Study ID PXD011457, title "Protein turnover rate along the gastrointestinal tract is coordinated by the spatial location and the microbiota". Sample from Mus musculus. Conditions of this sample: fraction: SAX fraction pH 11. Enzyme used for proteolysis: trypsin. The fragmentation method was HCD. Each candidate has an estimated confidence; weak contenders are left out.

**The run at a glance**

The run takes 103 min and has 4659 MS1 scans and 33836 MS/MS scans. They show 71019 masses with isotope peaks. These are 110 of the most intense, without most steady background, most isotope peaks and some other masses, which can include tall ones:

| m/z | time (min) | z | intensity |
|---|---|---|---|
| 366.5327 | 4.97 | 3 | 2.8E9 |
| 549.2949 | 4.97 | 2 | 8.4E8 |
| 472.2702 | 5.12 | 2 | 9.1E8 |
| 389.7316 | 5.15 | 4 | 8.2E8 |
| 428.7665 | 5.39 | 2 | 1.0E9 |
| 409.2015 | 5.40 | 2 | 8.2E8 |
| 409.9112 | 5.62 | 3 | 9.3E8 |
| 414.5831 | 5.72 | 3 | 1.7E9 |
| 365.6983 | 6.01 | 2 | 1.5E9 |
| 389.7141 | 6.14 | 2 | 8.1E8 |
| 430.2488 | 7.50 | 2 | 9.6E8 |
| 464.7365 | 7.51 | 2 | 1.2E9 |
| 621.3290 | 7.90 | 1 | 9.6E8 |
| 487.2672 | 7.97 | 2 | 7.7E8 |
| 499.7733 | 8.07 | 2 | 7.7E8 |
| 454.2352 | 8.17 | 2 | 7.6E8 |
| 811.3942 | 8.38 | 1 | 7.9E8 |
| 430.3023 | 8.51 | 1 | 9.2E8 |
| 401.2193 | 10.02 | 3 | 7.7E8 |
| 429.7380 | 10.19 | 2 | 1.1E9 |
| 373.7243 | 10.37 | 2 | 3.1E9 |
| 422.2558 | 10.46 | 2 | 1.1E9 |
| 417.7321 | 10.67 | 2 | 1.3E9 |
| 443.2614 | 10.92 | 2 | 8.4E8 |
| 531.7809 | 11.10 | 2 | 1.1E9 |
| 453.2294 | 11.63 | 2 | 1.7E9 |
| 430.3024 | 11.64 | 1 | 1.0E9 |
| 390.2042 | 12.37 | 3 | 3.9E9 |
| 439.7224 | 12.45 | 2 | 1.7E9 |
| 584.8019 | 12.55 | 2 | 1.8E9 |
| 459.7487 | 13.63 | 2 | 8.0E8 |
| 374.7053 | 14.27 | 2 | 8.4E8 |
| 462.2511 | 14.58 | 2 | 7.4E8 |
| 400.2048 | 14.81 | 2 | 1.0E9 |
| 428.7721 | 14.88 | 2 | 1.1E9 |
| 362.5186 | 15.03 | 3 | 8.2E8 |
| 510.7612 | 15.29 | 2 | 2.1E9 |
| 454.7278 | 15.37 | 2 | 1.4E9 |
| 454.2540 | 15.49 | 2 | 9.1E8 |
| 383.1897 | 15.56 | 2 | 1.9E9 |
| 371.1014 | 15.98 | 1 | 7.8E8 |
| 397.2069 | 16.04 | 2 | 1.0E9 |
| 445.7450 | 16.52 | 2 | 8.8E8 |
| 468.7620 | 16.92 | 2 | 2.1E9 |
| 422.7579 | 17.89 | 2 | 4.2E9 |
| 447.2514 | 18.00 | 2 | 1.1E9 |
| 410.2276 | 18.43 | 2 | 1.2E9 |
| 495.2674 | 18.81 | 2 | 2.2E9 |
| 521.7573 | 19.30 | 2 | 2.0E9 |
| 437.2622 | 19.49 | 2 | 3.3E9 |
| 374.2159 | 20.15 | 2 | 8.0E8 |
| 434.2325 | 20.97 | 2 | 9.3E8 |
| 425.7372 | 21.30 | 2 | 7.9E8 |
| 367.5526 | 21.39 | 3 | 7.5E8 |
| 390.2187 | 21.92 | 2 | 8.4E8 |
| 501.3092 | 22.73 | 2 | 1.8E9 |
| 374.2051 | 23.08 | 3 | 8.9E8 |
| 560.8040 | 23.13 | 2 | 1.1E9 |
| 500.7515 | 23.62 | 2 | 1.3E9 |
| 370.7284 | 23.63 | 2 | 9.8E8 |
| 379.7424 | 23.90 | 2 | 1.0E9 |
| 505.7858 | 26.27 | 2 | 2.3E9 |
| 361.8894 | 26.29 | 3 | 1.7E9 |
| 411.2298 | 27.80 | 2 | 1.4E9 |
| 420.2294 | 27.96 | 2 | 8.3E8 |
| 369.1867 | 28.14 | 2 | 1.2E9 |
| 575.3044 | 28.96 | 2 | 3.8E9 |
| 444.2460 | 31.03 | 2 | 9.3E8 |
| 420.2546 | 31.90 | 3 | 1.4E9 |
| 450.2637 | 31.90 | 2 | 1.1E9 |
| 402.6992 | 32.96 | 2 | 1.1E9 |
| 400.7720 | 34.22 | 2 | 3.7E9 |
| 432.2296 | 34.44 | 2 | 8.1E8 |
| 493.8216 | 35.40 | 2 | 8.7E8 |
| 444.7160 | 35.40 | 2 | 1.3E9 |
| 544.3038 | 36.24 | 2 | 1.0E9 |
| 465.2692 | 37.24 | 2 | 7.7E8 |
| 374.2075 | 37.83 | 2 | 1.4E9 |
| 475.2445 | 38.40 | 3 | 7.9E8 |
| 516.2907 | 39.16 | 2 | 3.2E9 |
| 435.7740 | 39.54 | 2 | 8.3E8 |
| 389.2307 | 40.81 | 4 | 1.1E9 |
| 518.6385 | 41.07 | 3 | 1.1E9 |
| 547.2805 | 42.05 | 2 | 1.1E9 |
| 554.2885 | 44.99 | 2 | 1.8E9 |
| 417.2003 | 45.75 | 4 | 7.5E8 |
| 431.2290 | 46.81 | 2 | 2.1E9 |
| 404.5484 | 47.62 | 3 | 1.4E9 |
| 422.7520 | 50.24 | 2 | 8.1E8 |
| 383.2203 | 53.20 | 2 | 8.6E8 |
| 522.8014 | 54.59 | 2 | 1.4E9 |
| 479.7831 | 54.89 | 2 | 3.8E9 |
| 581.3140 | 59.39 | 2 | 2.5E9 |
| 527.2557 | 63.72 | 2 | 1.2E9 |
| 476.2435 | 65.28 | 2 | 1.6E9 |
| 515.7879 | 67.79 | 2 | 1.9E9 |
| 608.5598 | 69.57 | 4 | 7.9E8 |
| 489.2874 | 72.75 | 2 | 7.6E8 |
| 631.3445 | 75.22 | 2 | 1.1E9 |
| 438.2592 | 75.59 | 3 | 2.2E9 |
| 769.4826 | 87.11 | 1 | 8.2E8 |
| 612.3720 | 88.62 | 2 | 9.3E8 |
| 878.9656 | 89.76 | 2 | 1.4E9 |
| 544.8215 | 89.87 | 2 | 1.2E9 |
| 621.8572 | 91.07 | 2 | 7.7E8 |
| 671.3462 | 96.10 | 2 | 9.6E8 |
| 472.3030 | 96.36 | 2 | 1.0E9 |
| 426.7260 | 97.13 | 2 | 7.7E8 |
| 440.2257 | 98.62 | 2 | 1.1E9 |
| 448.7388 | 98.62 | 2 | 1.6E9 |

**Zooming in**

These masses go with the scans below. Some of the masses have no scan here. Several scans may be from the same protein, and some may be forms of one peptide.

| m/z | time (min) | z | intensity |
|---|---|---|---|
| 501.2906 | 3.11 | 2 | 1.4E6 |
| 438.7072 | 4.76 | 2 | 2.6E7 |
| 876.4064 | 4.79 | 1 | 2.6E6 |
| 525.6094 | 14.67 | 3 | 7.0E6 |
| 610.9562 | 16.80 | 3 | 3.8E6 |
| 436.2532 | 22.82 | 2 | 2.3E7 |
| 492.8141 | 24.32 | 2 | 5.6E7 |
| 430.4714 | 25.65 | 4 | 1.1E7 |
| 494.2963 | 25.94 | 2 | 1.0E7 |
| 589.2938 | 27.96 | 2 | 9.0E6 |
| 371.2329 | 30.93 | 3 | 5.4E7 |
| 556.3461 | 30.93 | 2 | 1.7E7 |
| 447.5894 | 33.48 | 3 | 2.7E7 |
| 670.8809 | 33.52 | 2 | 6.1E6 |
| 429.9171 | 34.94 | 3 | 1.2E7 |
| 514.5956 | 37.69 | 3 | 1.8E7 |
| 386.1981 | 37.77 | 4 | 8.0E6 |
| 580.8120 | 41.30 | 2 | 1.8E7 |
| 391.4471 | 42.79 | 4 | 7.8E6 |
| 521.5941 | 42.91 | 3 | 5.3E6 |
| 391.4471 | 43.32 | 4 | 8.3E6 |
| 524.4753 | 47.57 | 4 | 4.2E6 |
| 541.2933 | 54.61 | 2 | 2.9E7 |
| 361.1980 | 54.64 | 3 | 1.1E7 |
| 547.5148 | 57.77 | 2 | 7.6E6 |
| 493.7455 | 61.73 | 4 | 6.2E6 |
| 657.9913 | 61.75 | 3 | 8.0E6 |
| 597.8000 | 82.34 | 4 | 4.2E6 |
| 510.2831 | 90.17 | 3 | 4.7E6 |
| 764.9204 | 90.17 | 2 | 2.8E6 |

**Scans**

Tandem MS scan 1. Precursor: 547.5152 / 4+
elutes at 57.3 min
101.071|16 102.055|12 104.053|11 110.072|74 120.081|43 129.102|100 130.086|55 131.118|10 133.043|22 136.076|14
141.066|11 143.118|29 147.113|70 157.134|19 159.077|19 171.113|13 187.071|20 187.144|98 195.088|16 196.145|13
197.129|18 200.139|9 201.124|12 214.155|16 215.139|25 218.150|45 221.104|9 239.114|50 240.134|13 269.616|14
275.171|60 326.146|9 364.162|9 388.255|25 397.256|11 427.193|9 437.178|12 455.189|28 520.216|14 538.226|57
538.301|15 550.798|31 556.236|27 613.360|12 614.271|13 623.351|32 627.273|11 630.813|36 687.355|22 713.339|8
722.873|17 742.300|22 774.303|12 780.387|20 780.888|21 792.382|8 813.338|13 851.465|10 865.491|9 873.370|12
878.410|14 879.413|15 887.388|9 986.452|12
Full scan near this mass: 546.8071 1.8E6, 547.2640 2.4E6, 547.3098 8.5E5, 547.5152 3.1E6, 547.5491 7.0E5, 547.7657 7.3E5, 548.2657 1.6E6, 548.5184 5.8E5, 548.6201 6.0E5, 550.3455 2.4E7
Interpreted peaks: y1-H2O 129.10; imm. H 110.07; y1 147.11; y3 275.17; b5-H2O 538.23; y1-NH3 130.09; b2 239.11; y2 218.15; y11 2+ 630.81; y10 2+ 550.80; int(IG-CO) 143.12; b4 455.19; b5 556.24; y4 388.26; b7 742.30; imm. C(cam) 133.04; y12 2+ 687.36; y14 2+ M+1 780.89; int(AD) 187.07; y14 2+ 780.39; int(AD-CO) 159.08; y13 2+ 722.87; b5-H2O 2+ 269.62; int(IG) 171.11; b8 813.34; int(PRC(cam)AE) 614.27; b4-H2O 437.18; imm. E 102.06; y2-NH3 201.12; b6 627.27; y2-H2O 200.14; b2-H2O 221.10; a4 427.19; b3 326.15; int(PRC(cam)AEV) 713.34
Candidate: HTSETADALC(cam)PRC(cam)AEVIGAK isolated at M+1
Assignment confidence: very strong
Could also be: none
Source protein: Isoleucine--tRNA ligase, mitochondrial (Iars2, Q8BIJ6)

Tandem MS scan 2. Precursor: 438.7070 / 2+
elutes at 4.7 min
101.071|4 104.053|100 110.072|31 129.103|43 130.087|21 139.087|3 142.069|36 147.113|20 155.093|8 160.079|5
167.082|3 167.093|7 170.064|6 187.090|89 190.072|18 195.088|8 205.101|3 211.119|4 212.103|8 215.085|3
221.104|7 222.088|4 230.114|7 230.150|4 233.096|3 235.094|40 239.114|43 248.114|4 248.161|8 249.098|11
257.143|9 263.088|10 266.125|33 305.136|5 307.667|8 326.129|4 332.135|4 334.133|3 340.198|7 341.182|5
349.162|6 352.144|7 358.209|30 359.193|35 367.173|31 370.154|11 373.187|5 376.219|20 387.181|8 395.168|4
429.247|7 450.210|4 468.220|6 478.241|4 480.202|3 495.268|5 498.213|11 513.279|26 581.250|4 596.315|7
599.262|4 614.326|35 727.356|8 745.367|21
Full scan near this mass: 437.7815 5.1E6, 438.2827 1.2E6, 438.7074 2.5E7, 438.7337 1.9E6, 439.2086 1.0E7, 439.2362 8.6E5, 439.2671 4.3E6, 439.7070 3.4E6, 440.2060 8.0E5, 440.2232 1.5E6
Interpreted peaks: imm. M 104.05; int(TH) 239.11; y1-H2O 129.10; a2 235.09; y5 614.33; y3-NH3 359.19; int(HQ) 266.13; int(THQ) 367.17; imm. H 110.07; y3-H2O 358.21; y4 513.28; y6 745.37; y1-NH3 130.09; y1 147.11; y3 376.22; int(MTH) 370.15; int(MTHQ) 498.21; b2 263.09; y4 2+ 257.14; y2 248.16; y5 2+ 307.67; int(QT-H2O) 212.10; y6-H2O 727.36; int(TH-H2O) 221.10; int(MTH-H2O) 352.14; int(QT) 230.11; y5-H2O 596.32; int(THQT) 468.22; int(THQ-H2O) 349.16; y4-H2O 495.27; y6 2+ 373.19; imm. Q 101.07; int(TH-CO) 211.12; y2-H2O 230.15; int(MT-H2O) 215.09; int(MT) 233.10; int(MT-CO) 205.10
Candidate: MMTHQTK
Assignment confidence: very strong
Could also be: none
Source protein: NADH-ubiquinone oxidoreductase chain 2 (mt-Nd2, P03893)

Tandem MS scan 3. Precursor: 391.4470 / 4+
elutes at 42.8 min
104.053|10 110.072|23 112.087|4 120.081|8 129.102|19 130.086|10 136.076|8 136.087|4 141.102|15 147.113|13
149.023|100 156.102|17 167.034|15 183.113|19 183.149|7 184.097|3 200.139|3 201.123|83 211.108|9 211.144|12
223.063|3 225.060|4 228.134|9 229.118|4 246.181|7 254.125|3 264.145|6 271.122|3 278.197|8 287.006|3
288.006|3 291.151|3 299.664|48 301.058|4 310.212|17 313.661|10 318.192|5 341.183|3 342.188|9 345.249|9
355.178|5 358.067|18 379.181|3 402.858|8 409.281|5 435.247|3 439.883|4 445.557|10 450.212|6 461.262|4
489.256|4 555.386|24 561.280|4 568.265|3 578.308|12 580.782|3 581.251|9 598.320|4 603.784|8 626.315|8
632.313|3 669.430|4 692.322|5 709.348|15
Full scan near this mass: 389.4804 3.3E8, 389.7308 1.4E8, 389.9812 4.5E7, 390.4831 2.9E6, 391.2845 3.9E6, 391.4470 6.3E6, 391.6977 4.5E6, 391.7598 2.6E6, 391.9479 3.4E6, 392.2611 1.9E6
Interpreted peaks: a2 201.12; imm. H 110.07; y1-H2O 129.10; y6 709.35; y1 147.11; y5 578.31; y11 3+ 445.56; y1-NH3 130.09; imm. M 104.05; b2-H2O 211.11; int(ANR) 342.19; imm. F 120.08; y6-NH3 692.32; y6 2+ 355.18; y5-NH3 561.28; b2 229.12; int(ANRF) 489.26; imm. R-NH3 112.09; y10 2+ 632.31
Candidate: DIANRFHMMRGSK
Assignment confidence: strong
Could also be: none
Source protein: Isoleucine--tRNA ligase, mitochondrial (Iars2, Q8BIJ6)

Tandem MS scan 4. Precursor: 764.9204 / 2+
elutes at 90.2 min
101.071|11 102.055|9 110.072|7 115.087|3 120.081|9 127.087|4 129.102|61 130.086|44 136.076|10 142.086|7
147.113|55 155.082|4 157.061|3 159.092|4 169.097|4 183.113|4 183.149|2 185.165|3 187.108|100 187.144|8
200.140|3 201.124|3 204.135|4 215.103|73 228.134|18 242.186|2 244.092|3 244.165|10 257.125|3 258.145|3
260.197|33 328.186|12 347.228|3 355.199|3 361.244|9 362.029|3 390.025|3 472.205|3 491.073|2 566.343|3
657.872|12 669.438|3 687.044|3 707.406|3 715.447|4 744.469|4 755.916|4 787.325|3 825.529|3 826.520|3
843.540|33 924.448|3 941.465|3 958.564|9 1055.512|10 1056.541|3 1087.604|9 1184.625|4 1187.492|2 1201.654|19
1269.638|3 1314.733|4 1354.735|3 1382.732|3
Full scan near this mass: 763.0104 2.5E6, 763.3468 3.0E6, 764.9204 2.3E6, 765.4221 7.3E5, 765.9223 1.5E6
Interpreted peaks: a2 187.11; b2 215.10; y1-H2O 129.10; y1 147.11; y1-NH3 130.09; y7 843.54; y2 260.20; y10 1201.65; int(LN) 228.13; y11 2+ 657.87; b3 328.19; b9 1055.51; y9 1087.60; imm. E 102.06; y8 958.56; y3 361.24; y11 1314.73; y10-NH3 1184.63; y6 744.47; prec-H2O 2+ 755.92; y7-H2O 825.53; b11 1269.64; y7-NH3 826.52; int(LNED) 472.21; y12 2+ 707.41; b12 1382.73; a12 1354.74; b8 941.47; int(NE) 244.09; int(LN-CO) 200.14; b8-NH3 924.45; y2-H2O 242.19
Candidate: DVLNEDVRNLTLK
Assignment confidence: very strong
Could also be: none
Source protein: Rho-associated protein kinase 2 (Rock2, P70336)

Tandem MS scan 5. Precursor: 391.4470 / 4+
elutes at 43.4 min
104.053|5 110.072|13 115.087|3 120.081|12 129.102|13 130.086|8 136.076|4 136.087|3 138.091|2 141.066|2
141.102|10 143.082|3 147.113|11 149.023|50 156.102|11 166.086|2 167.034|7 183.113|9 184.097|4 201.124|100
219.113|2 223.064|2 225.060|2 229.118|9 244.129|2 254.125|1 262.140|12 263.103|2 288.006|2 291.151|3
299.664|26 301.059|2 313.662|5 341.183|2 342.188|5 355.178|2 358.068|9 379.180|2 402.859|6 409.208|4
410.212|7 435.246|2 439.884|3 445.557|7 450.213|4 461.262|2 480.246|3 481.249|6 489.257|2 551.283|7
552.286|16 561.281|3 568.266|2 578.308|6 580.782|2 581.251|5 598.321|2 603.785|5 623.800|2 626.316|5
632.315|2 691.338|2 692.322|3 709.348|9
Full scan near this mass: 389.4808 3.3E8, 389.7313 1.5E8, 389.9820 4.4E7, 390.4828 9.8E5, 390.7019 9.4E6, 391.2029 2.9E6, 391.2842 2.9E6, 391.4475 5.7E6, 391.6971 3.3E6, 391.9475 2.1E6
Same precursor as scan 3. The peaks in common include that scan's b2, y1, y5, y6, y6 2+, y10 2+ and y11 3+.
Interpreted peaks: a2 201.12; b5-H2O 552.29; y1-H2O 129.10; imm. H 110.07; imm. F 120.08; y1 147.11; b2 229.12; y6 709.35; y1-NH3 130.09; y11 3+ 445.56; y5 578.31; int(ANR) 342.19; imm. M 104.05; y6-NH3 692.32; y5-NH3 561.28; int(ANRF) 489.26; y10 2+ 632.32; y6 2+ 355.18; y10-NH3 2+ 623.80; y6-H2O 691.34
Candidate: DIANRFHMMRGSK
Assignment confidence: strong
Could also be: none
Source protein: Isoleucine--tRNA ligase, mitochondrial (Iars2, Q8BIJ6)

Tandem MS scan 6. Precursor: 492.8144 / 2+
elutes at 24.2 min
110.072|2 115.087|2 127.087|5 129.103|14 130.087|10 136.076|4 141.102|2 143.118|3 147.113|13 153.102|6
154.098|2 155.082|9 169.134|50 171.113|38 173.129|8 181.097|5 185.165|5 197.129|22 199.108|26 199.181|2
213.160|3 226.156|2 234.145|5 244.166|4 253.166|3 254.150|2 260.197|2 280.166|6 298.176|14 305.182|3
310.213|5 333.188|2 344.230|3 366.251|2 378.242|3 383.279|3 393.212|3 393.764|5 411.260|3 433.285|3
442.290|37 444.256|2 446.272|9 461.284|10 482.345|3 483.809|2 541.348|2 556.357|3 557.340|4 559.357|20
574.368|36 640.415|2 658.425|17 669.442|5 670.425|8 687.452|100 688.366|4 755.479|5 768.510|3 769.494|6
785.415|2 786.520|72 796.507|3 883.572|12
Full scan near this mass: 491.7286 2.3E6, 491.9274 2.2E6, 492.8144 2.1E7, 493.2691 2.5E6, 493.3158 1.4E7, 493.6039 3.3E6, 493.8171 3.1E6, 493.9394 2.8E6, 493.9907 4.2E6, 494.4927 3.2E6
Interpreted peaks: y6 687.45; y7 786.52; int(PV-CO) 169.13; a2 171.11; y8 2+ 442.29; y5 574.37; b2 199.11; int(PV) 197.13; y1-H2O 129.10; b3 298.18; y1 147.11; y8 883.57; y1-NH3 130.09; y4 461.28; y6-NH3 670.43; b3-H2O 280.17; y7-NH3 769.49; int(PVL) 310.21; y6-H2O 669.44; int(VL-CO) 185.17; y7 2+ 393.76; y2 234.15; b2-H2O 181.10; y5-NH3 557.34; y3 305.18; y6 2+ 344.23; b4 411.26; y7-H2O 768.51; int(VL) 213.16; y8-H2O 2+ 433.29; y5-H2O 556.36; int(VLIR) 482.35; int(LIR) 383.28; y4-NH3 444.26; prec-H2O 2+ 483.81
Candidate: TPVLIRASK
Assignment confidence: very strong
Could also be: none
Source protein: Isoleucine--tRNA ligase, mitochondrial (Iars2, Q8BIJ6)

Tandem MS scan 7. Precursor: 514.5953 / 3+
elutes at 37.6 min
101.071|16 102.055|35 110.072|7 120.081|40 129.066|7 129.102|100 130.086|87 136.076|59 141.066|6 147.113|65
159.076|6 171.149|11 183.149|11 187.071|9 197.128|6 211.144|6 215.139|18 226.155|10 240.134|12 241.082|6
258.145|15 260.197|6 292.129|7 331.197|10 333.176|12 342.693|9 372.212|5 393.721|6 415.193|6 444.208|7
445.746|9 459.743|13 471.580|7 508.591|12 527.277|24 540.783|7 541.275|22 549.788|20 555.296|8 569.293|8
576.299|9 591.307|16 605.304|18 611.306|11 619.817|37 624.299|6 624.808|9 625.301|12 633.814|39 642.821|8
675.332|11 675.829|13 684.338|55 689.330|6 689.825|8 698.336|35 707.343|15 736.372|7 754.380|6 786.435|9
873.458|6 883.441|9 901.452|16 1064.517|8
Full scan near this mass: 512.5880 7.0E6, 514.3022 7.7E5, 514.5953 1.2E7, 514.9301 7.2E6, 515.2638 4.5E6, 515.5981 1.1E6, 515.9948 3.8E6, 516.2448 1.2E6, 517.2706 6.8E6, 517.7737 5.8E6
Interpreted peaks: y1-H2O 129.10; y1-NH3 130.09; y1 147.11; imm. Y 136.08; imm. F 120.08; b10 2+ 633.81; b11 2+ 698.34; a1 102.06; b8 2+ 541.28; b9 2+ 605.30; imm. Q 101.07; b7-NH3 901.45; y2-H2O 258.15; b7 2+ 459.74; b10-NH3 2+ 625.30; prec-H2O 3+ 508.59; y3 333.18; int(GE) 187.07; b5 2+ 342.69; b10-H2O 2+ 624.81; y9-H2O 2+ 555.30; b11-NH3 2+ 689.83; b8-NH3 1064.52; int(YQ) 292.13; y11 3+ 471.58; y4-NH3 444.21; y5 624.30; b6-NH3 754.38; int(GE-CO) 159.08; b2-H2O 241.08; b11-H2O 2+ 689.33; b3 415.19
Candidate: EERLRSFYQGEK
Assignment confidence: very strong
Could also be: none
Source protein: Lysocardiolipin acyltransferase 1 (Lclat1, Q3UN02)

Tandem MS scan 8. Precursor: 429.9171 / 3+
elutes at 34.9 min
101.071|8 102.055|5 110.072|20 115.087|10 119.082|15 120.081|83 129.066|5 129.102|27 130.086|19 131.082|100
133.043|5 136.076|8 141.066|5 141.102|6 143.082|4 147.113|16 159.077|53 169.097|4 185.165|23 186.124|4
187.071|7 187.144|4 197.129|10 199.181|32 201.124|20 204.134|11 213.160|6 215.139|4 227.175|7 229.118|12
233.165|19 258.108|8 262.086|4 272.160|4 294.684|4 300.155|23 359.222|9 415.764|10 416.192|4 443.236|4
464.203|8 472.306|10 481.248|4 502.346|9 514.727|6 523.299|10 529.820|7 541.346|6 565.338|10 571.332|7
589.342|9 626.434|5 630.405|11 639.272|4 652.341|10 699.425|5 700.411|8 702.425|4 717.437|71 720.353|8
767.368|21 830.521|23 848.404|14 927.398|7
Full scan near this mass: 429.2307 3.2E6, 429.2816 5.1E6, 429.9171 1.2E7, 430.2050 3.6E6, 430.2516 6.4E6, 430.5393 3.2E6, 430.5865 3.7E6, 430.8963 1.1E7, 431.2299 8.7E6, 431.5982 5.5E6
Interpreted peaks: a2 131.08; y6 717.44; b2 159.08; int(LI-CO) 199.18; y1-H2O 129.10; y7 830.52; int(ADL) 300.16; int(IS) 201.12; y1-NH3 130.09; y1 147.11; int(DL) 229.12; y5 630.41; y7 2+ 415.76; y10 2+ 565.34; y8 2+ 472.31; int(AA-CO) 115.09; y6 2+ 359.22; y4 502.35; int(AAD) 258.11; imm. Q 101.07; y6-NH3 700.41; int(AD) 187.07; y9 2+ 529.82; int(LI) 227.18; b2-H2O 141.07; y6-H2O 699.43; int(AA) 143.08; int(SQAR) 443.24
Candidate: SAADLISQARKK
Assignment confidence: very strong
Could also be: none
Source protein: Dihydropyrimidinase-related protein 3 (Dpysl3, Q62188)

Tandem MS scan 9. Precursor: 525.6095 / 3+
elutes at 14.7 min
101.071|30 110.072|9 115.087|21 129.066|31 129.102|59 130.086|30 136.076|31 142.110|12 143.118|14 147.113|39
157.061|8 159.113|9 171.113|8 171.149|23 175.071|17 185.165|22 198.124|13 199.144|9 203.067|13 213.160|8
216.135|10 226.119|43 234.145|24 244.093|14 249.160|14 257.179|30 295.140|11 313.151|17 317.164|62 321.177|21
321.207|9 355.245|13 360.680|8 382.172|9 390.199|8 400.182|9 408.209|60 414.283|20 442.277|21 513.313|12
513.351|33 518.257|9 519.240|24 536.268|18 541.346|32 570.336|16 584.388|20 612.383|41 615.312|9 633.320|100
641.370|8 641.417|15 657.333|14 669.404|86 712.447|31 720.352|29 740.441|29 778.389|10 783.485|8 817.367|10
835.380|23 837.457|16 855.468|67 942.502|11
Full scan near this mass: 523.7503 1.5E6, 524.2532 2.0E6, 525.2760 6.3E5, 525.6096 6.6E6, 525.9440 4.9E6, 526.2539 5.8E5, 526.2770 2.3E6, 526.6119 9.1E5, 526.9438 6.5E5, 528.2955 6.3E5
Interpreted peaks: y6 633.32; b7 669.40; b9 855.47; y6 2+ 317.16; y4 408.21; y1-H2O 129.10; int(PQ) 226.12; b6 612.38; y1 147.11; a5 513.35; b5 541.35; int(AG) 129.07; a8 712.45; imm. Q 101.07; y1-NH3 130.09; y7 720.35; b8 740.44; y2 234.15; y5-NH3 519.24; y8 835.38; a2 171.15; y3 321.18; b4 442.28; a4 414.28; a6 584.39; y5 536.27; int(SS) 175.07; int(SPQ) 313.15; b9-H2O 837.46; int(GAD) 244.09; int(VA-CO) 143.12; int(DS) 203.07; int(PQ-CO) 198.12; b3 355.25; b10 942.50; int(SPQ-H2O) 295.14; y2-H2O 216.14; y8-H2O 817.37; y5-H2O 518.26; y6-H2O 615.31; int(SPQS) 400.18; b2 199.14; int(SS-H2O) 157.06; int(VA) 171.11; y7 2+ 360.68; y4-H2O 390.20
Candidate: VVRSVAGADSPQSSSK
Assignment confidence: very strong
Could also be: none
Source protein: Isoleucine--tRNA ligase, mitochondrial (Iars2, Q8BIJ6)

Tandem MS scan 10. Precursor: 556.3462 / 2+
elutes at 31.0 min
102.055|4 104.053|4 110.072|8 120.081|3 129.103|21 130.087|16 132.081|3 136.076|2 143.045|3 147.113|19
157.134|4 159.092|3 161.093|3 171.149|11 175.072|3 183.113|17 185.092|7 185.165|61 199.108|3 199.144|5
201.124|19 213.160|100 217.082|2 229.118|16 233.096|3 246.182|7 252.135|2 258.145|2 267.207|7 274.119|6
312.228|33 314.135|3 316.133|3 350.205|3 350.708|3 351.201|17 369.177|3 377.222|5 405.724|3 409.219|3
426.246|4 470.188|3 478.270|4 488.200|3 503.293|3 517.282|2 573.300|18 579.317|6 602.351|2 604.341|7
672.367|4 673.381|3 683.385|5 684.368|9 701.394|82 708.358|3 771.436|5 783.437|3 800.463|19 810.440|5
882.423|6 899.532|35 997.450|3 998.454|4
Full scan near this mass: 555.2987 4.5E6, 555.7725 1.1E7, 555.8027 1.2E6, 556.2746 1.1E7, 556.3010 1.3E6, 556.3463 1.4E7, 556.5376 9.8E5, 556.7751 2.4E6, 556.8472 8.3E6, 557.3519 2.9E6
Interpreted peaks: b2 213.16; y6 701.39; a2 185.17; y8 899.53; b3 312.23; y1-H2O 129.10; y7 800.46; y1 147.11; y6 2+ 351.20; y1-NH3 130.09; int(VV-CO) 171.15; y6-NH3 684.37; y5 604.34; int(VV) 199.14; y6-H2O 683.39; imm. E 102.06; int(PTAR) 426.25; y4 503.29; int(PT) 199.11; y7-NH3 783.44; y2-H2O 258.15
Candidate: VIVVPTAREK
Assignment confidence: very strong
Could also be: none
Source protein: Isoleucine--tRNA ligase, mitochondrial (Iars2, Q8BIJ6)
Likely interfering peptide: LDSSETTMVK (2+), giving b2 229.12; y2 246.18; y3 377.22; y4 478.27; y5 579.32; y6 708.36; y8 882.42; y9 997.45

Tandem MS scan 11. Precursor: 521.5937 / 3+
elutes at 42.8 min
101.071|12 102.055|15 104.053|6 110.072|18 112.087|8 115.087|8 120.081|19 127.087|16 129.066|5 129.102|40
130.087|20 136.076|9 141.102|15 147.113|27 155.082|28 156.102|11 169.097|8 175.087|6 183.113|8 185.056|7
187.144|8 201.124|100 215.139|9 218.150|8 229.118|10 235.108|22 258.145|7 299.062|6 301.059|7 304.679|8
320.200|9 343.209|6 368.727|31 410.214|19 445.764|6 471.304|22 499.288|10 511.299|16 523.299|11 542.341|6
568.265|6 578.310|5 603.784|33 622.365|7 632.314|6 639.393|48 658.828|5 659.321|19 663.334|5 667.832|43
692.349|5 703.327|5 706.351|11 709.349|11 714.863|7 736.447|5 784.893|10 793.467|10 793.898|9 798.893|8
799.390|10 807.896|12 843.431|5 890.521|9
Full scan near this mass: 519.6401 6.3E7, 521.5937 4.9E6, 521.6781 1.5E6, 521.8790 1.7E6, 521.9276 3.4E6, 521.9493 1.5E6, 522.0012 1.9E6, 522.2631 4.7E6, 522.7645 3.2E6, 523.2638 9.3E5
The same neutral mass as scan 3, at another charge and at about the same time. The peaks in common include scan 3's b2, y1, y5, y6 and y10 2+.
Interpreted peaks: a2 201.12; y11 2+ 667.83; y1-H2O 129.10; y1 147.11; y1-NH3 130.09; imm. F 120.08; y11-NH3 2+ 659.32; imm. H 110.07; y6 709.35; b2 229.12; imm. R-NH3 112.09; imm. M 104.05; y10 2+ 632.31; y11-H2O 2+ 658.83; y5 578.31
Candidate: DIANRFHMMRGSK
Assignment confidence: strong
Could also be: none
Source protein: Isoleucine--tRNA ligase, mitochondrial (Iars2, Q8BIJ6)

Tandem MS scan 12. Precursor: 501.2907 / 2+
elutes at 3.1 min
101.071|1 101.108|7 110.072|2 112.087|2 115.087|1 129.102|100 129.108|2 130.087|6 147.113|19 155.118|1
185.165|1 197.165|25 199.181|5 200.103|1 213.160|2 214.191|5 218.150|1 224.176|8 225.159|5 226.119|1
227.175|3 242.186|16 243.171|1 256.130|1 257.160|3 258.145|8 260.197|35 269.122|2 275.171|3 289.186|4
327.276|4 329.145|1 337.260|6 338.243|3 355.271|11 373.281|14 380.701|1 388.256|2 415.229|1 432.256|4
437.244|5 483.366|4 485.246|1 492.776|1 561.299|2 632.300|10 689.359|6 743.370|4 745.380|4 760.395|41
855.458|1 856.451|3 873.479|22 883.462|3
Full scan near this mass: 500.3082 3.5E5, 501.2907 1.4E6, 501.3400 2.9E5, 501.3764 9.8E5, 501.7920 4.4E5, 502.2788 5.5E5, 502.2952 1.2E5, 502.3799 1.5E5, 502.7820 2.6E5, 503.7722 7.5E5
Interpreted peaks: y1-H2O 129.10; y6 760.40; y7 873.48; y1 147.11; b2 242.19; y2-H2O 258.15; b2-H2O 224.18; a1 101.11; y5 689.36; y1-NH3 130.09; a2 214.19; b2-NH3 225.16; y7 2+ 437.24; y6-NH3 743.37; y3 432.26; y7-NH3 856.45; imm. R-NH3 112.09; y4 561.30; y3-NH3 415.23; int(AQE) 329.15; prec-NH3 2+ 492.78; y6 2+ 380.70; imm. Q 101.07; int(AQER) 485.25
Candidate: KIAQEREK
Assignment confidence: very strong
Could also be: none
Source protein: Calcium uptake protein 1, mitochondrial (Micu1, Q8VCX5)

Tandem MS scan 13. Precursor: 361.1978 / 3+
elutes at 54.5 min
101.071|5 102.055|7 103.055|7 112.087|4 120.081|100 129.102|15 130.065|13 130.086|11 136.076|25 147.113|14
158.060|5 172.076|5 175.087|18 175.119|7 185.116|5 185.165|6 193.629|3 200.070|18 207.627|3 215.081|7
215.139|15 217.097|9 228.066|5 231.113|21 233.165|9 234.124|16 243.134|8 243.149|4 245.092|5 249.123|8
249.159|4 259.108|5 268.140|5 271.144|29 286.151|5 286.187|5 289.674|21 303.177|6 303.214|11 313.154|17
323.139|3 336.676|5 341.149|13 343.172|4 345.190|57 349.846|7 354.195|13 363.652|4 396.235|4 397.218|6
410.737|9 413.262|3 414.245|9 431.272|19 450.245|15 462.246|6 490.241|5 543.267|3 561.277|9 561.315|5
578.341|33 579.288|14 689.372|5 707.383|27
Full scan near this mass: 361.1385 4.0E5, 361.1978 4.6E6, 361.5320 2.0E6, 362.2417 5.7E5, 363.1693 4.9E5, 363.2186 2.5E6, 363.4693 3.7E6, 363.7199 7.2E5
Interpreted peaks: imm. F 120.08; y5-H2O 2+ 345.19; y4 578.34; y5 707.38; y4 2+ 289.67; y3 431.27; a2 234.12; int(LE-CO) 215.14; y1-H2O 129.10; y1 147.11; y5 2+ 354.20; y1-NH3 130.09; y2 303.21; y6 2+ 410.74; y3-NH3 414.25; int(EFQR) 561.28; int(LE) 243.13; imm. E 102.06; b2-NH3 245.09; y5-H2O 689.37; y2-NH3 286.19; imm. Q 101.07; y4-NH3 561.32; imm. R-NH3 112.09; y3-H2O 413.26; y3-NH3 2+ 207.63
Candidate: NFLEFQRK
Assignment confidence: very strong
Could also be: none
Source protein: Calcium uptake protein 1, mitochondrial (Micu1, Q8VCX5)

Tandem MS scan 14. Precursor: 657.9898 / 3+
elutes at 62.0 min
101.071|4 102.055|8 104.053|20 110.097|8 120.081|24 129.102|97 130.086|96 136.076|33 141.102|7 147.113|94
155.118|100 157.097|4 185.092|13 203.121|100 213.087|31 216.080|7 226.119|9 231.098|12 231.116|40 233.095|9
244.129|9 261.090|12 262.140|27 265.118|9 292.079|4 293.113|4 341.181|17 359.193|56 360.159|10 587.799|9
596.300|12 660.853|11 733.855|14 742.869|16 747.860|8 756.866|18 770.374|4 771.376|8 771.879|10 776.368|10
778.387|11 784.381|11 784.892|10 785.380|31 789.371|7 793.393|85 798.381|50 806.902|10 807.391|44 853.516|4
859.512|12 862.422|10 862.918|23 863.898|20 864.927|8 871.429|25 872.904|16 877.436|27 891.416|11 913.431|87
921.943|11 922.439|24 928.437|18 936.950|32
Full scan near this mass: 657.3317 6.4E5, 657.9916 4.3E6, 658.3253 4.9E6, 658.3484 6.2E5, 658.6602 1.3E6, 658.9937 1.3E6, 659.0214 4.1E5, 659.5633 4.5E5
Interpreted peaks: a2 203.12; y1-H2O 129.10; y1-NH3 130.09; y1 147.11; b15 2+ 913.43; y3 359.19; b13-H2O 2+ 798.38; b13 2+ 807.39; b2 231.12; imm. Y 136.08; y15 2+ 936.95; int(PD) 213.09; y2 262.14; y14 2+ 871.43; y14-NH3 2+ 862.92; imm. M 104.05; y15-NH3 2+ 928.44; b12 2+ 756.87; y3-H2O 341.18; int(PD-CO) 185.09; b9 2+ 596.30; int(ME) 261.09; y11 2+ 660.85; b3 360.16; y14-H2O 2+ 862.42; y13 2+ 806.90; int(ME-CO) 233.10; int(EY-CO) 265.12; y2-H2O 244.13; imm. E 102.06; b12-H2O 2+ 747.86; int(EY) 293.11
Candidate: VMEYENRIRAYSTPDK
Assignment confidence: very strong
Could also be: none
Source protein: Calcium uptake protein 1, mitochondrial (Micu1, Q8VCX5)

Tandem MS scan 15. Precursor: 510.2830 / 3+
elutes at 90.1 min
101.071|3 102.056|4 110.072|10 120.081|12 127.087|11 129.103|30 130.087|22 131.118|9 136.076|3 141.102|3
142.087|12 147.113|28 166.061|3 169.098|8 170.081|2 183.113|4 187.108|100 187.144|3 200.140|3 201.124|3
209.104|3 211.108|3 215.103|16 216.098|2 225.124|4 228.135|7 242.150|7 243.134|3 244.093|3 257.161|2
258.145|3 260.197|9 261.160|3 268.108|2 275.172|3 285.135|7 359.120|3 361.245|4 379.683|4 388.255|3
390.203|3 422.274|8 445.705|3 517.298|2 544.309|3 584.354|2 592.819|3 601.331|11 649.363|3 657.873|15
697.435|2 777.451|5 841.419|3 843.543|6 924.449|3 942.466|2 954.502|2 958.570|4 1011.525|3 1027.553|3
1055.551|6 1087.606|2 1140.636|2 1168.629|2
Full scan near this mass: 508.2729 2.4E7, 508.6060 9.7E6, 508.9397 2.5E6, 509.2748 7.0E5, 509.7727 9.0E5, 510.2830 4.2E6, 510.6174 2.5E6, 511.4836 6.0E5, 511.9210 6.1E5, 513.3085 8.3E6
The same neutral mass as scan 4, in a different charge state and at about the same time. Recurring here: that scan's b2, y1, y2, y3, y7, y8, y9 and y11 2+.
Interpreted peaks: a2 187.11; y1-H2O 129.10; y1 147.11; y1-NH3 130.09; b2 215.10; y11 2+ 657.87; y10 2+ 601.33; y2 260.20; y7 2+ 422.27; int(LN) 228.14; y7 843.54; y3 361.25; imm. E 102.06; y8 958.57; int(LN-CO) 200.14; b8-NH3 924.45; int(NE) 244.09; y10-NH3 2+ 592.82; int(NED) 359.12; y11-NH3 2+ 649.36; y9 2+ 544.31; y9 1087.61; int(NE-CO) 216.10
Candidate: DVLNEDVRNLTLK
Assignment confidence: very strong
Could also be: none
Source protein: Rho-associated protein kinase 2 (Rock2, P70336)

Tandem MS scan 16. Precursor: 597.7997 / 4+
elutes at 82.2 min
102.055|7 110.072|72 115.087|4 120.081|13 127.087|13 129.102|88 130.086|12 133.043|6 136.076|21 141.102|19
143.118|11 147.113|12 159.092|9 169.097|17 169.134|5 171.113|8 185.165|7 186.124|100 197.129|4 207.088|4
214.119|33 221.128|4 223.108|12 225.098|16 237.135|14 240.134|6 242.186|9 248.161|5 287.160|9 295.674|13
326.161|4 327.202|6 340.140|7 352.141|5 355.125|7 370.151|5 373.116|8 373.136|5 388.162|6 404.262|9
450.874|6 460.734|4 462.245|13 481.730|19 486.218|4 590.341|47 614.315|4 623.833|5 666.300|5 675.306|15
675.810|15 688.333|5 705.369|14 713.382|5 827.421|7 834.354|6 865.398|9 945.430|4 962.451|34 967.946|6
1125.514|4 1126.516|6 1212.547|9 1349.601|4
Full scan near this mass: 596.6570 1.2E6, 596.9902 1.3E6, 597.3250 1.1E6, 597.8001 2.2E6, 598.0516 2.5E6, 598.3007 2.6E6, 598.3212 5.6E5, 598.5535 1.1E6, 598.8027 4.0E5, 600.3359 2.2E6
Interpreted peaks: a2 186.12; y1-H2O 129.10; imm. H 110.07; y4 590.34; y7 962.45; b2 214.12; imm. Y 136.08; y7 2+ 481.73; int(HS) 225.10; y10 2+ M+1 675.81; y10 2+ 675.31; int(VH) 237.14; y5 705.37; y4 2+ 295.67; b8-NH3 2+ 462.25; y1-NH3 130.09; y1 147.11; y4-NH3 2+ 287.16; y9 1212.55; imm. W 159.09; y6 865.40; int(LK) 242.19; y3 404.26; int(PC(cam)D) 373.12; imm. E 102.06; int(EEN-H2O) 355.13; b7 827.42; int(HSY) 388.16; imm. C(cam) 133.04; b3 327.20; y8 M+1 1126.52; int(EEN) 373.14; b6 713.38; y10-H2O 2+ 666.30; int(HSY-H2O) 370.15; y2 248.16; y7-NH3 945.43; y10 1349.60; y8 1125.51; int(HS-H2O) 207.09; int(EENI) 486.22
Candidate: NVLKEENIVHSYPC(cam)DWRTK
Assignment confidence: very strong
Could also be: none
Source protein: Isoleucine--tRNA ligase, mitochondrial (Iars2, Q8BIJ6)

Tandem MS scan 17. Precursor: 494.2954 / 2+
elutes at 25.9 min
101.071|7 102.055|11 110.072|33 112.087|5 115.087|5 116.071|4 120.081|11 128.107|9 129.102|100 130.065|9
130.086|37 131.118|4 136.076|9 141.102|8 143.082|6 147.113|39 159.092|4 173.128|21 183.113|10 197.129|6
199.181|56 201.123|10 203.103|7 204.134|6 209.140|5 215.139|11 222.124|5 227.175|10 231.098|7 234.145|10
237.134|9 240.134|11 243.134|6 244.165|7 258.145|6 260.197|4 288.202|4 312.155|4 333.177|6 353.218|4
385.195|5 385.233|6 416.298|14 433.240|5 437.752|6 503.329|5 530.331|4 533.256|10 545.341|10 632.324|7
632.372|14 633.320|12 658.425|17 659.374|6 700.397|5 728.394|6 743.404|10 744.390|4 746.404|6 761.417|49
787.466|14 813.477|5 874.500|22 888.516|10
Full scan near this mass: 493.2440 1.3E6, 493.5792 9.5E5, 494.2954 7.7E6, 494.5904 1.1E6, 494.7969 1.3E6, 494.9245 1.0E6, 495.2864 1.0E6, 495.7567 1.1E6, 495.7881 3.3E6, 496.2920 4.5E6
Interpreted peaks: y1-H2O 129.10; a2 199.18; y6 761.42; y1 147.11; y1-NH3 130.09; y7 874.50; y5 632.37; imm. E 102.06; b2 227.18; y6-H2O 743.40; y7 2+ 437.75; b6 728.39; a6 700.40; y4 503.33; imm. R-NH3 112.09; y6-NH3 744.39; y2 260.20
Candidate: LLEERSLK
Assignment confidence: very strong
Could also be: none
Source protein: Rho-associated protein kinase 2 (Rock2, P70336)

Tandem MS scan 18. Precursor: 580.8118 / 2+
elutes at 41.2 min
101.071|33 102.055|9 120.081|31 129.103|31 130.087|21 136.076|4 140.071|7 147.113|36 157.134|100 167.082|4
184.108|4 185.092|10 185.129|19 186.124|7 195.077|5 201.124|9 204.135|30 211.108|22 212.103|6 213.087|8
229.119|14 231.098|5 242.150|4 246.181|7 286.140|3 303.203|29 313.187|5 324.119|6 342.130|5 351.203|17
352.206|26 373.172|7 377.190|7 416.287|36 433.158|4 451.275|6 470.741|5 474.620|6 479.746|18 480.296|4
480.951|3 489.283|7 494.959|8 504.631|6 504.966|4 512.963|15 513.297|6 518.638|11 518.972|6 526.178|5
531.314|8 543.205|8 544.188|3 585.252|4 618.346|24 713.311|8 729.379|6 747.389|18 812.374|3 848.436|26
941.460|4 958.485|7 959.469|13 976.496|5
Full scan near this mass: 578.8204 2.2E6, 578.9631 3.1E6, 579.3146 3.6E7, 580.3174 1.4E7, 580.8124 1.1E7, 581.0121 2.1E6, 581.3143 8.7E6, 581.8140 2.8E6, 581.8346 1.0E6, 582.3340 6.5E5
Interpreted peaks: a2 157.13; y1 147.11; y4 416.29; imm. Q 101.07; y1-H2O 129.10; y3 303.20; y8 848.44; y6 618.35; y1-NH3 130.09; b2 185.13; y7 747.39; y9-H2O 2+ 479.75; int(DL) 229.12; y9-NH3 959.47; int(DL-CO) 201.12; imm. E 102.06; int(TE-H2O) 213.09; y5 531.31; y2 246.18; y9-H2O 958.49; int(SDLG) 373.17; y7-H2O 729.38; y9 976.50; int(TE) 231.10; b3 313.19; int(TESD) 433.16; int(IQ) 242.15; int(DLG) 286.14
Candidate: AIQTESDLGVK
Assignment confidence: very strong
Could also be: none
Source protein: Large ribosomal subunit protein mL46 (Mrpl46, Q9EQI8)

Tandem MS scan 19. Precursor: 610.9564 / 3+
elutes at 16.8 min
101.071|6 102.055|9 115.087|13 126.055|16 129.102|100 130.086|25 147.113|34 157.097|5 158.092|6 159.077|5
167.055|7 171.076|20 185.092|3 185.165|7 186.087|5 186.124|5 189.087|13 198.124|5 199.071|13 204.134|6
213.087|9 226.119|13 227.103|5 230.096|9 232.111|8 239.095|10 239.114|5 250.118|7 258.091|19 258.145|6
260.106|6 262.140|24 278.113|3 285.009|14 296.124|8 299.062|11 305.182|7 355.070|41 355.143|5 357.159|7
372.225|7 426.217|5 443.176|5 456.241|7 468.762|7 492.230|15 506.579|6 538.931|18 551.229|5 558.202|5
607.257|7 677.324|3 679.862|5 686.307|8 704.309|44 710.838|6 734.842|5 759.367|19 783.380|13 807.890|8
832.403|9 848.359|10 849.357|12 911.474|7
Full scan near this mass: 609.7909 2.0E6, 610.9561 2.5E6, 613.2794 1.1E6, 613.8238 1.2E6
Interpreted peaks: y1-H2O 129.10; y6 704.31; y1 147.11; y1-NH3 130.09; y2 262.14; y13 2+ 759.37; y14 3+ 538.93; y4 492.23; b2-H2O 199.07; a2 189.09; a1 102.06; y7 832.40; y14 2+ 807.89; b3-H2O 296.12; y5 607.26; int(PC(cam)V) 357.16; y13 3+ 506.58; y12 2+ 710.84; int(PPC(cam)) 355.14; int(PDTE) 443.18; int(PDTED) 558.20
Candidate: ESPPC(cam)VNSKKPDTEDK
Assignment confidence: very strong
Could also be: none
Source protein: Calcium uptake protein 1, mitochondrial (Micu1, Q8VCX5)

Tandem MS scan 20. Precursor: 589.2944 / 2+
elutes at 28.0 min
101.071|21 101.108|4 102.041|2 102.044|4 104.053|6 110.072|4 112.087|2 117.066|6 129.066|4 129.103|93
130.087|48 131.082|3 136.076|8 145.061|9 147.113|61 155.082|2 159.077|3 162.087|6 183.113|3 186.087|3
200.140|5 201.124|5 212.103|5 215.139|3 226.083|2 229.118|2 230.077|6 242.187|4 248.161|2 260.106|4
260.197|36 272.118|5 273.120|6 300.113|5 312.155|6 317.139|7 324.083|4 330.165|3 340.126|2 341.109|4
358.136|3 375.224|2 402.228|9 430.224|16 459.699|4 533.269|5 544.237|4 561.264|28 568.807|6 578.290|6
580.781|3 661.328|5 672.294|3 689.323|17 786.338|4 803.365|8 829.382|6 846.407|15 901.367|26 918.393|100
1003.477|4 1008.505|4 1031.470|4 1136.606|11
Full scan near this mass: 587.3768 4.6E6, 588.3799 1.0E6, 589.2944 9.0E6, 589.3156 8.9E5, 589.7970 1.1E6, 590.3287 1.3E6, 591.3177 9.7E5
Interpreted peaks: b7 918.39; y1-H2O 129.10; y1 147.11; y1-NH3 130.09; y2 260.20; b4 561.26; b7-NH3 901.37; imm. Q 101.07; b5 689.32; b3 430.22; a3 402.23; b6 803.37; b2 317.14; int(ND) 230.08; imm. M 104.05; int(DL-CO) 201.12; b2-NH3 300.11; a5 661.33; a4 533.27; imm. K 101.11; y2-H2O 242.19; b8 1031.47; b6-NH3 786.34; y8-H2O 1003.48; b7 2+ 459.70; int(MQ) 260.11; b4-NH3 544.24; int(QND) 358.14; b5-NH3 672.29; prec-NH3 2+ 580.78; imm. R-NH3 112.09; int(DL) 229.12; y3 375.22
Candidate: RC(cam)LMQNDLK
Assignment confidence: very strong
Could also be: none
Source protein: Rho-associated protein kinase 2 (Rock2, P70336)

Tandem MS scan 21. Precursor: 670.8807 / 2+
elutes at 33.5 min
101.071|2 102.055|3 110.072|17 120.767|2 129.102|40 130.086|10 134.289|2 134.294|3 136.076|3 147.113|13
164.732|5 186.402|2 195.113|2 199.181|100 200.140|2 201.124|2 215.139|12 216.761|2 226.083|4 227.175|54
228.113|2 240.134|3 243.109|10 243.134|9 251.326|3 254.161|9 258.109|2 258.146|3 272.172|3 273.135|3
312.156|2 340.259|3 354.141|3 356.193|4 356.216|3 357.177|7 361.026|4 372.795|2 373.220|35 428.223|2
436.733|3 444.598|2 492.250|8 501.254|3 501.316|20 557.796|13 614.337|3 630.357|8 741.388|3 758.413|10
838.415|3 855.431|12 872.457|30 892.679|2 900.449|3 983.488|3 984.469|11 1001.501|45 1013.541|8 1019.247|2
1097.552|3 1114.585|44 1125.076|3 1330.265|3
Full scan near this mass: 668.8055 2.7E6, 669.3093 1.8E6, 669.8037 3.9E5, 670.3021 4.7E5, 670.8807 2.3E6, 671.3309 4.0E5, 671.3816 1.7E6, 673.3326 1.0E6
Interpreted peaks: a2 199.18; b2 227.18; y8 1001.50; y9 1114.59; y3 373.22; y7 872.46; y4 501.32; y9 2+ 557.80; int(IE-CO) 215.14; y7-NH3 855.43; y8-NH3 984.47; int(NQ) 243.11; y6 758.41; int(IE) 243.13; int(PR) 254.16; y5 630.36; y8-H2O 2+ 492.25; int(IEN) 357.18; y3-NH3 356.19; y10 2+ 614.34; y9-NH3 1097.55; int(EK-H2O) 240.13; y6-NH3 741.39; y7 2+ 436.73; y8-H2O 983.49; y8 2+ 501.25; int(IIE) 356.22; int(EK) 258.15; y1-H2O 102.06; b3 340.26; imm. Q 101.07; int(QE) 258.11; y7-NH3 2+ 428.22
Candidate: LIIENQEKPRT
Assignment confidence: very strong
Could also be: none
Source protein: LYR motif-containing protein 4 (Lyrm4, Q8K215)

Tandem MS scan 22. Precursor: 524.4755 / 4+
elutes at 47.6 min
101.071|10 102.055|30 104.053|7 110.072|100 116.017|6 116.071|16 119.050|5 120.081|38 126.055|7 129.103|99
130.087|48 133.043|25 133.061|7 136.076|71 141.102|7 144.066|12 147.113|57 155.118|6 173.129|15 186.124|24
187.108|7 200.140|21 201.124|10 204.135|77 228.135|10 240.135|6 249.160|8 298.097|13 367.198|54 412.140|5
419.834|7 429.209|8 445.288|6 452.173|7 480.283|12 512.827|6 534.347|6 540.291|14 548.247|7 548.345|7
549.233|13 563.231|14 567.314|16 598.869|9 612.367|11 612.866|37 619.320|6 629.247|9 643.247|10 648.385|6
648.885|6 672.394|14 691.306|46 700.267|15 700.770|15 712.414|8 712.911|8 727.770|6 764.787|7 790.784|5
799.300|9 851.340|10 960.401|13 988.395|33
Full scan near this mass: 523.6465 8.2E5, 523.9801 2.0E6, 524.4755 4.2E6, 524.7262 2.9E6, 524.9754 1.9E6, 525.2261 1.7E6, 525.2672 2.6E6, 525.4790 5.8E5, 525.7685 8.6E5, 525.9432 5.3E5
Interpreted peaks: imm. H 110.07; y1-H2O 129.10; y2 204.14; imm. Y 136.08; y1 147.11; y3 367.20; y1-NH3 130.09; b5 691.31; imm. F 120.08; b7 988.40; imm. E 102.06; imm. C(cam) 133.04; y2-H2O 186.12; y5 567.31; a1 116.07; b10 2+ M+1 700.77; int(SL-CO) 173.13; b10 2+ 700.27; b8 2+ 563.23; a7 960.40; int(C(cam)H) 298.10; y4 480.28; b1 144.07; b6 851.34; int(SL) 201.12; b9 2+ 643.25; b12-H2O 2+ 799.30; b3 429.21; y2-NH3 187.11; b11 2+ 764.79; int(ERFD) 548.25; int(HC(cam)N) 412.14
Candidate: (ac)-TERFDC(cam)HHC(cam)NESLYGK
Assignment confidence: very strong
Could also be: none
Source protein: Four and a half LIM domains protein 2 (Fhl2, O70433)

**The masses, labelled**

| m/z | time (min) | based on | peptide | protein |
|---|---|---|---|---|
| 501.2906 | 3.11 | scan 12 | KIAQEREK | Micu1 |
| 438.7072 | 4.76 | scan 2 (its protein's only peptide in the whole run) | MMTHQTK | mt-Nd2 (rests on one peptide) |
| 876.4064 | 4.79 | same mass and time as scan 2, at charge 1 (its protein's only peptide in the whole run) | MMTHQTK | mt-Nd2 (rests on one peptide) |
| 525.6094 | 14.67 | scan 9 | VVRSVAGADSPQSSSK | Iars2 |
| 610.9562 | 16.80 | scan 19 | ESPPC(cam)VNSKKPDTEDK | Micu1 |
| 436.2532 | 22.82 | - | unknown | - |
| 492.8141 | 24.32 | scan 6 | TPVLIRASK | Iars2 |
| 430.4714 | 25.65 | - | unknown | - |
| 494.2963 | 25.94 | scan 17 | LLEERSLK | Rock2 |
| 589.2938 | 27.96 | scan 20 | RC(cam)LMQNDLK | Rock2 |
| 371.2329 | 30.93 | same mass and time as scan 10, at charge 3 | VIVVPTAREK | Iars2 |
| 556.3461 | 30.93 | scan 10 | VIVVPTAREK | Iars2 |
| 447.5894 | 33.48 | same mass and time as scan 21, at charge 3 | LIIENQEKPRT | Lyrm4 |
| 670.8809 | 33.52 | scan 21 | LIIENQEKPRT | Lyrm4 |
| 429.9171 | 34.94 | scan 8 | SAADLISQARKK | Dpysl3 |
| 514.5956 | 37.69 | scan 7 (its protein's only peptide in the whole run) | EERLRSFYQGEK | Lclat1 (rests on one peptide) |
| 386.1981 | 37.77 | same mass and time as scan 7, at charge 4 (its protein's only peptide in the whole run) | EERLRSFYQGEK | Lclat1 (rests on one peptide) |
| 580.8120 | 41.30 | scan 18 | AIQTESDLGVK | Mrpl46 |
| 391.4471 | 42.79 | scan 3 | DIANRFHMMRGSK | Iars2 |
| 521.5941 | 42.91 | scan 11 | DIANRFHMMRGSK | Iars2 |
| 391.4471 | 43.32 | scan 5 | DIANRFHMMRGSK | Iars2 |
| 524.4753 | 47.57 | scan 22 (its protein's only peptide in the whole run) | (ac)-TERFDC(cam)HHC(cam)NESLYGK | Fhl2 (rests on one peptide) |
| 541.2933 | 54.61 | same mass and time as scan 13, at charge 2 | NFLEFQRK | Micu1 |
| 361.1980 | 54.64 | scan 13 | NFLEFQRK | Micu1 |
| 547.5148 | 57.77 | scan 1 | HTSETADALC(cam)PRC(cam)AEVIGAK isolated at M+1 | Iars2 |
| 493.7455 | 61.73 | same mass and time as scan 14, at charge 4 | VMEYENRIRAYSTPDK | Micu1 |
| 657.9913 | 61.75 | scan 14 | VMEYENRIRAYSTPDK | Micu1 |
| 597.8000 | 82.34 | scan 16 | NVLKEENIVHSYPC(cam)DWRTK | Iars2 |
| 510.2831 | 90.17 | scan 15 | DVLNEDVRNLTLK | Rock2 |
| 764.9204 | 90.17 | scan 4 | DVLNEDVRNLTLK | Rock2 |

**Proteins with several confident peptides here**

- Scans 1, 3, 5, 6, 9, 10, 11 and 16: 6 peptides of Isoleucine--tRNA ligase, mitochondrial (Iars2, Q8BIJ6). These scans cover residues 41-56, 134-146, 452-479, 977-986 and 993-1012 of its 1012 residues.
- Scans 4, 15, 17 and 20: 3 peptides of Rho-associated protein kinase 2 (Rock2, P70336). These scans cover residues 740-747, 783-795 and 803-811 of its 1388 residues.
- Scans 12, 13, 14 and 19: 4 peptides of Calcium uptake protein 1, mitochondrial (Micu1, Q8VCX5). These scans cover residues 58-73, 113-128, 182-189 and 297-304 of its 477 residues.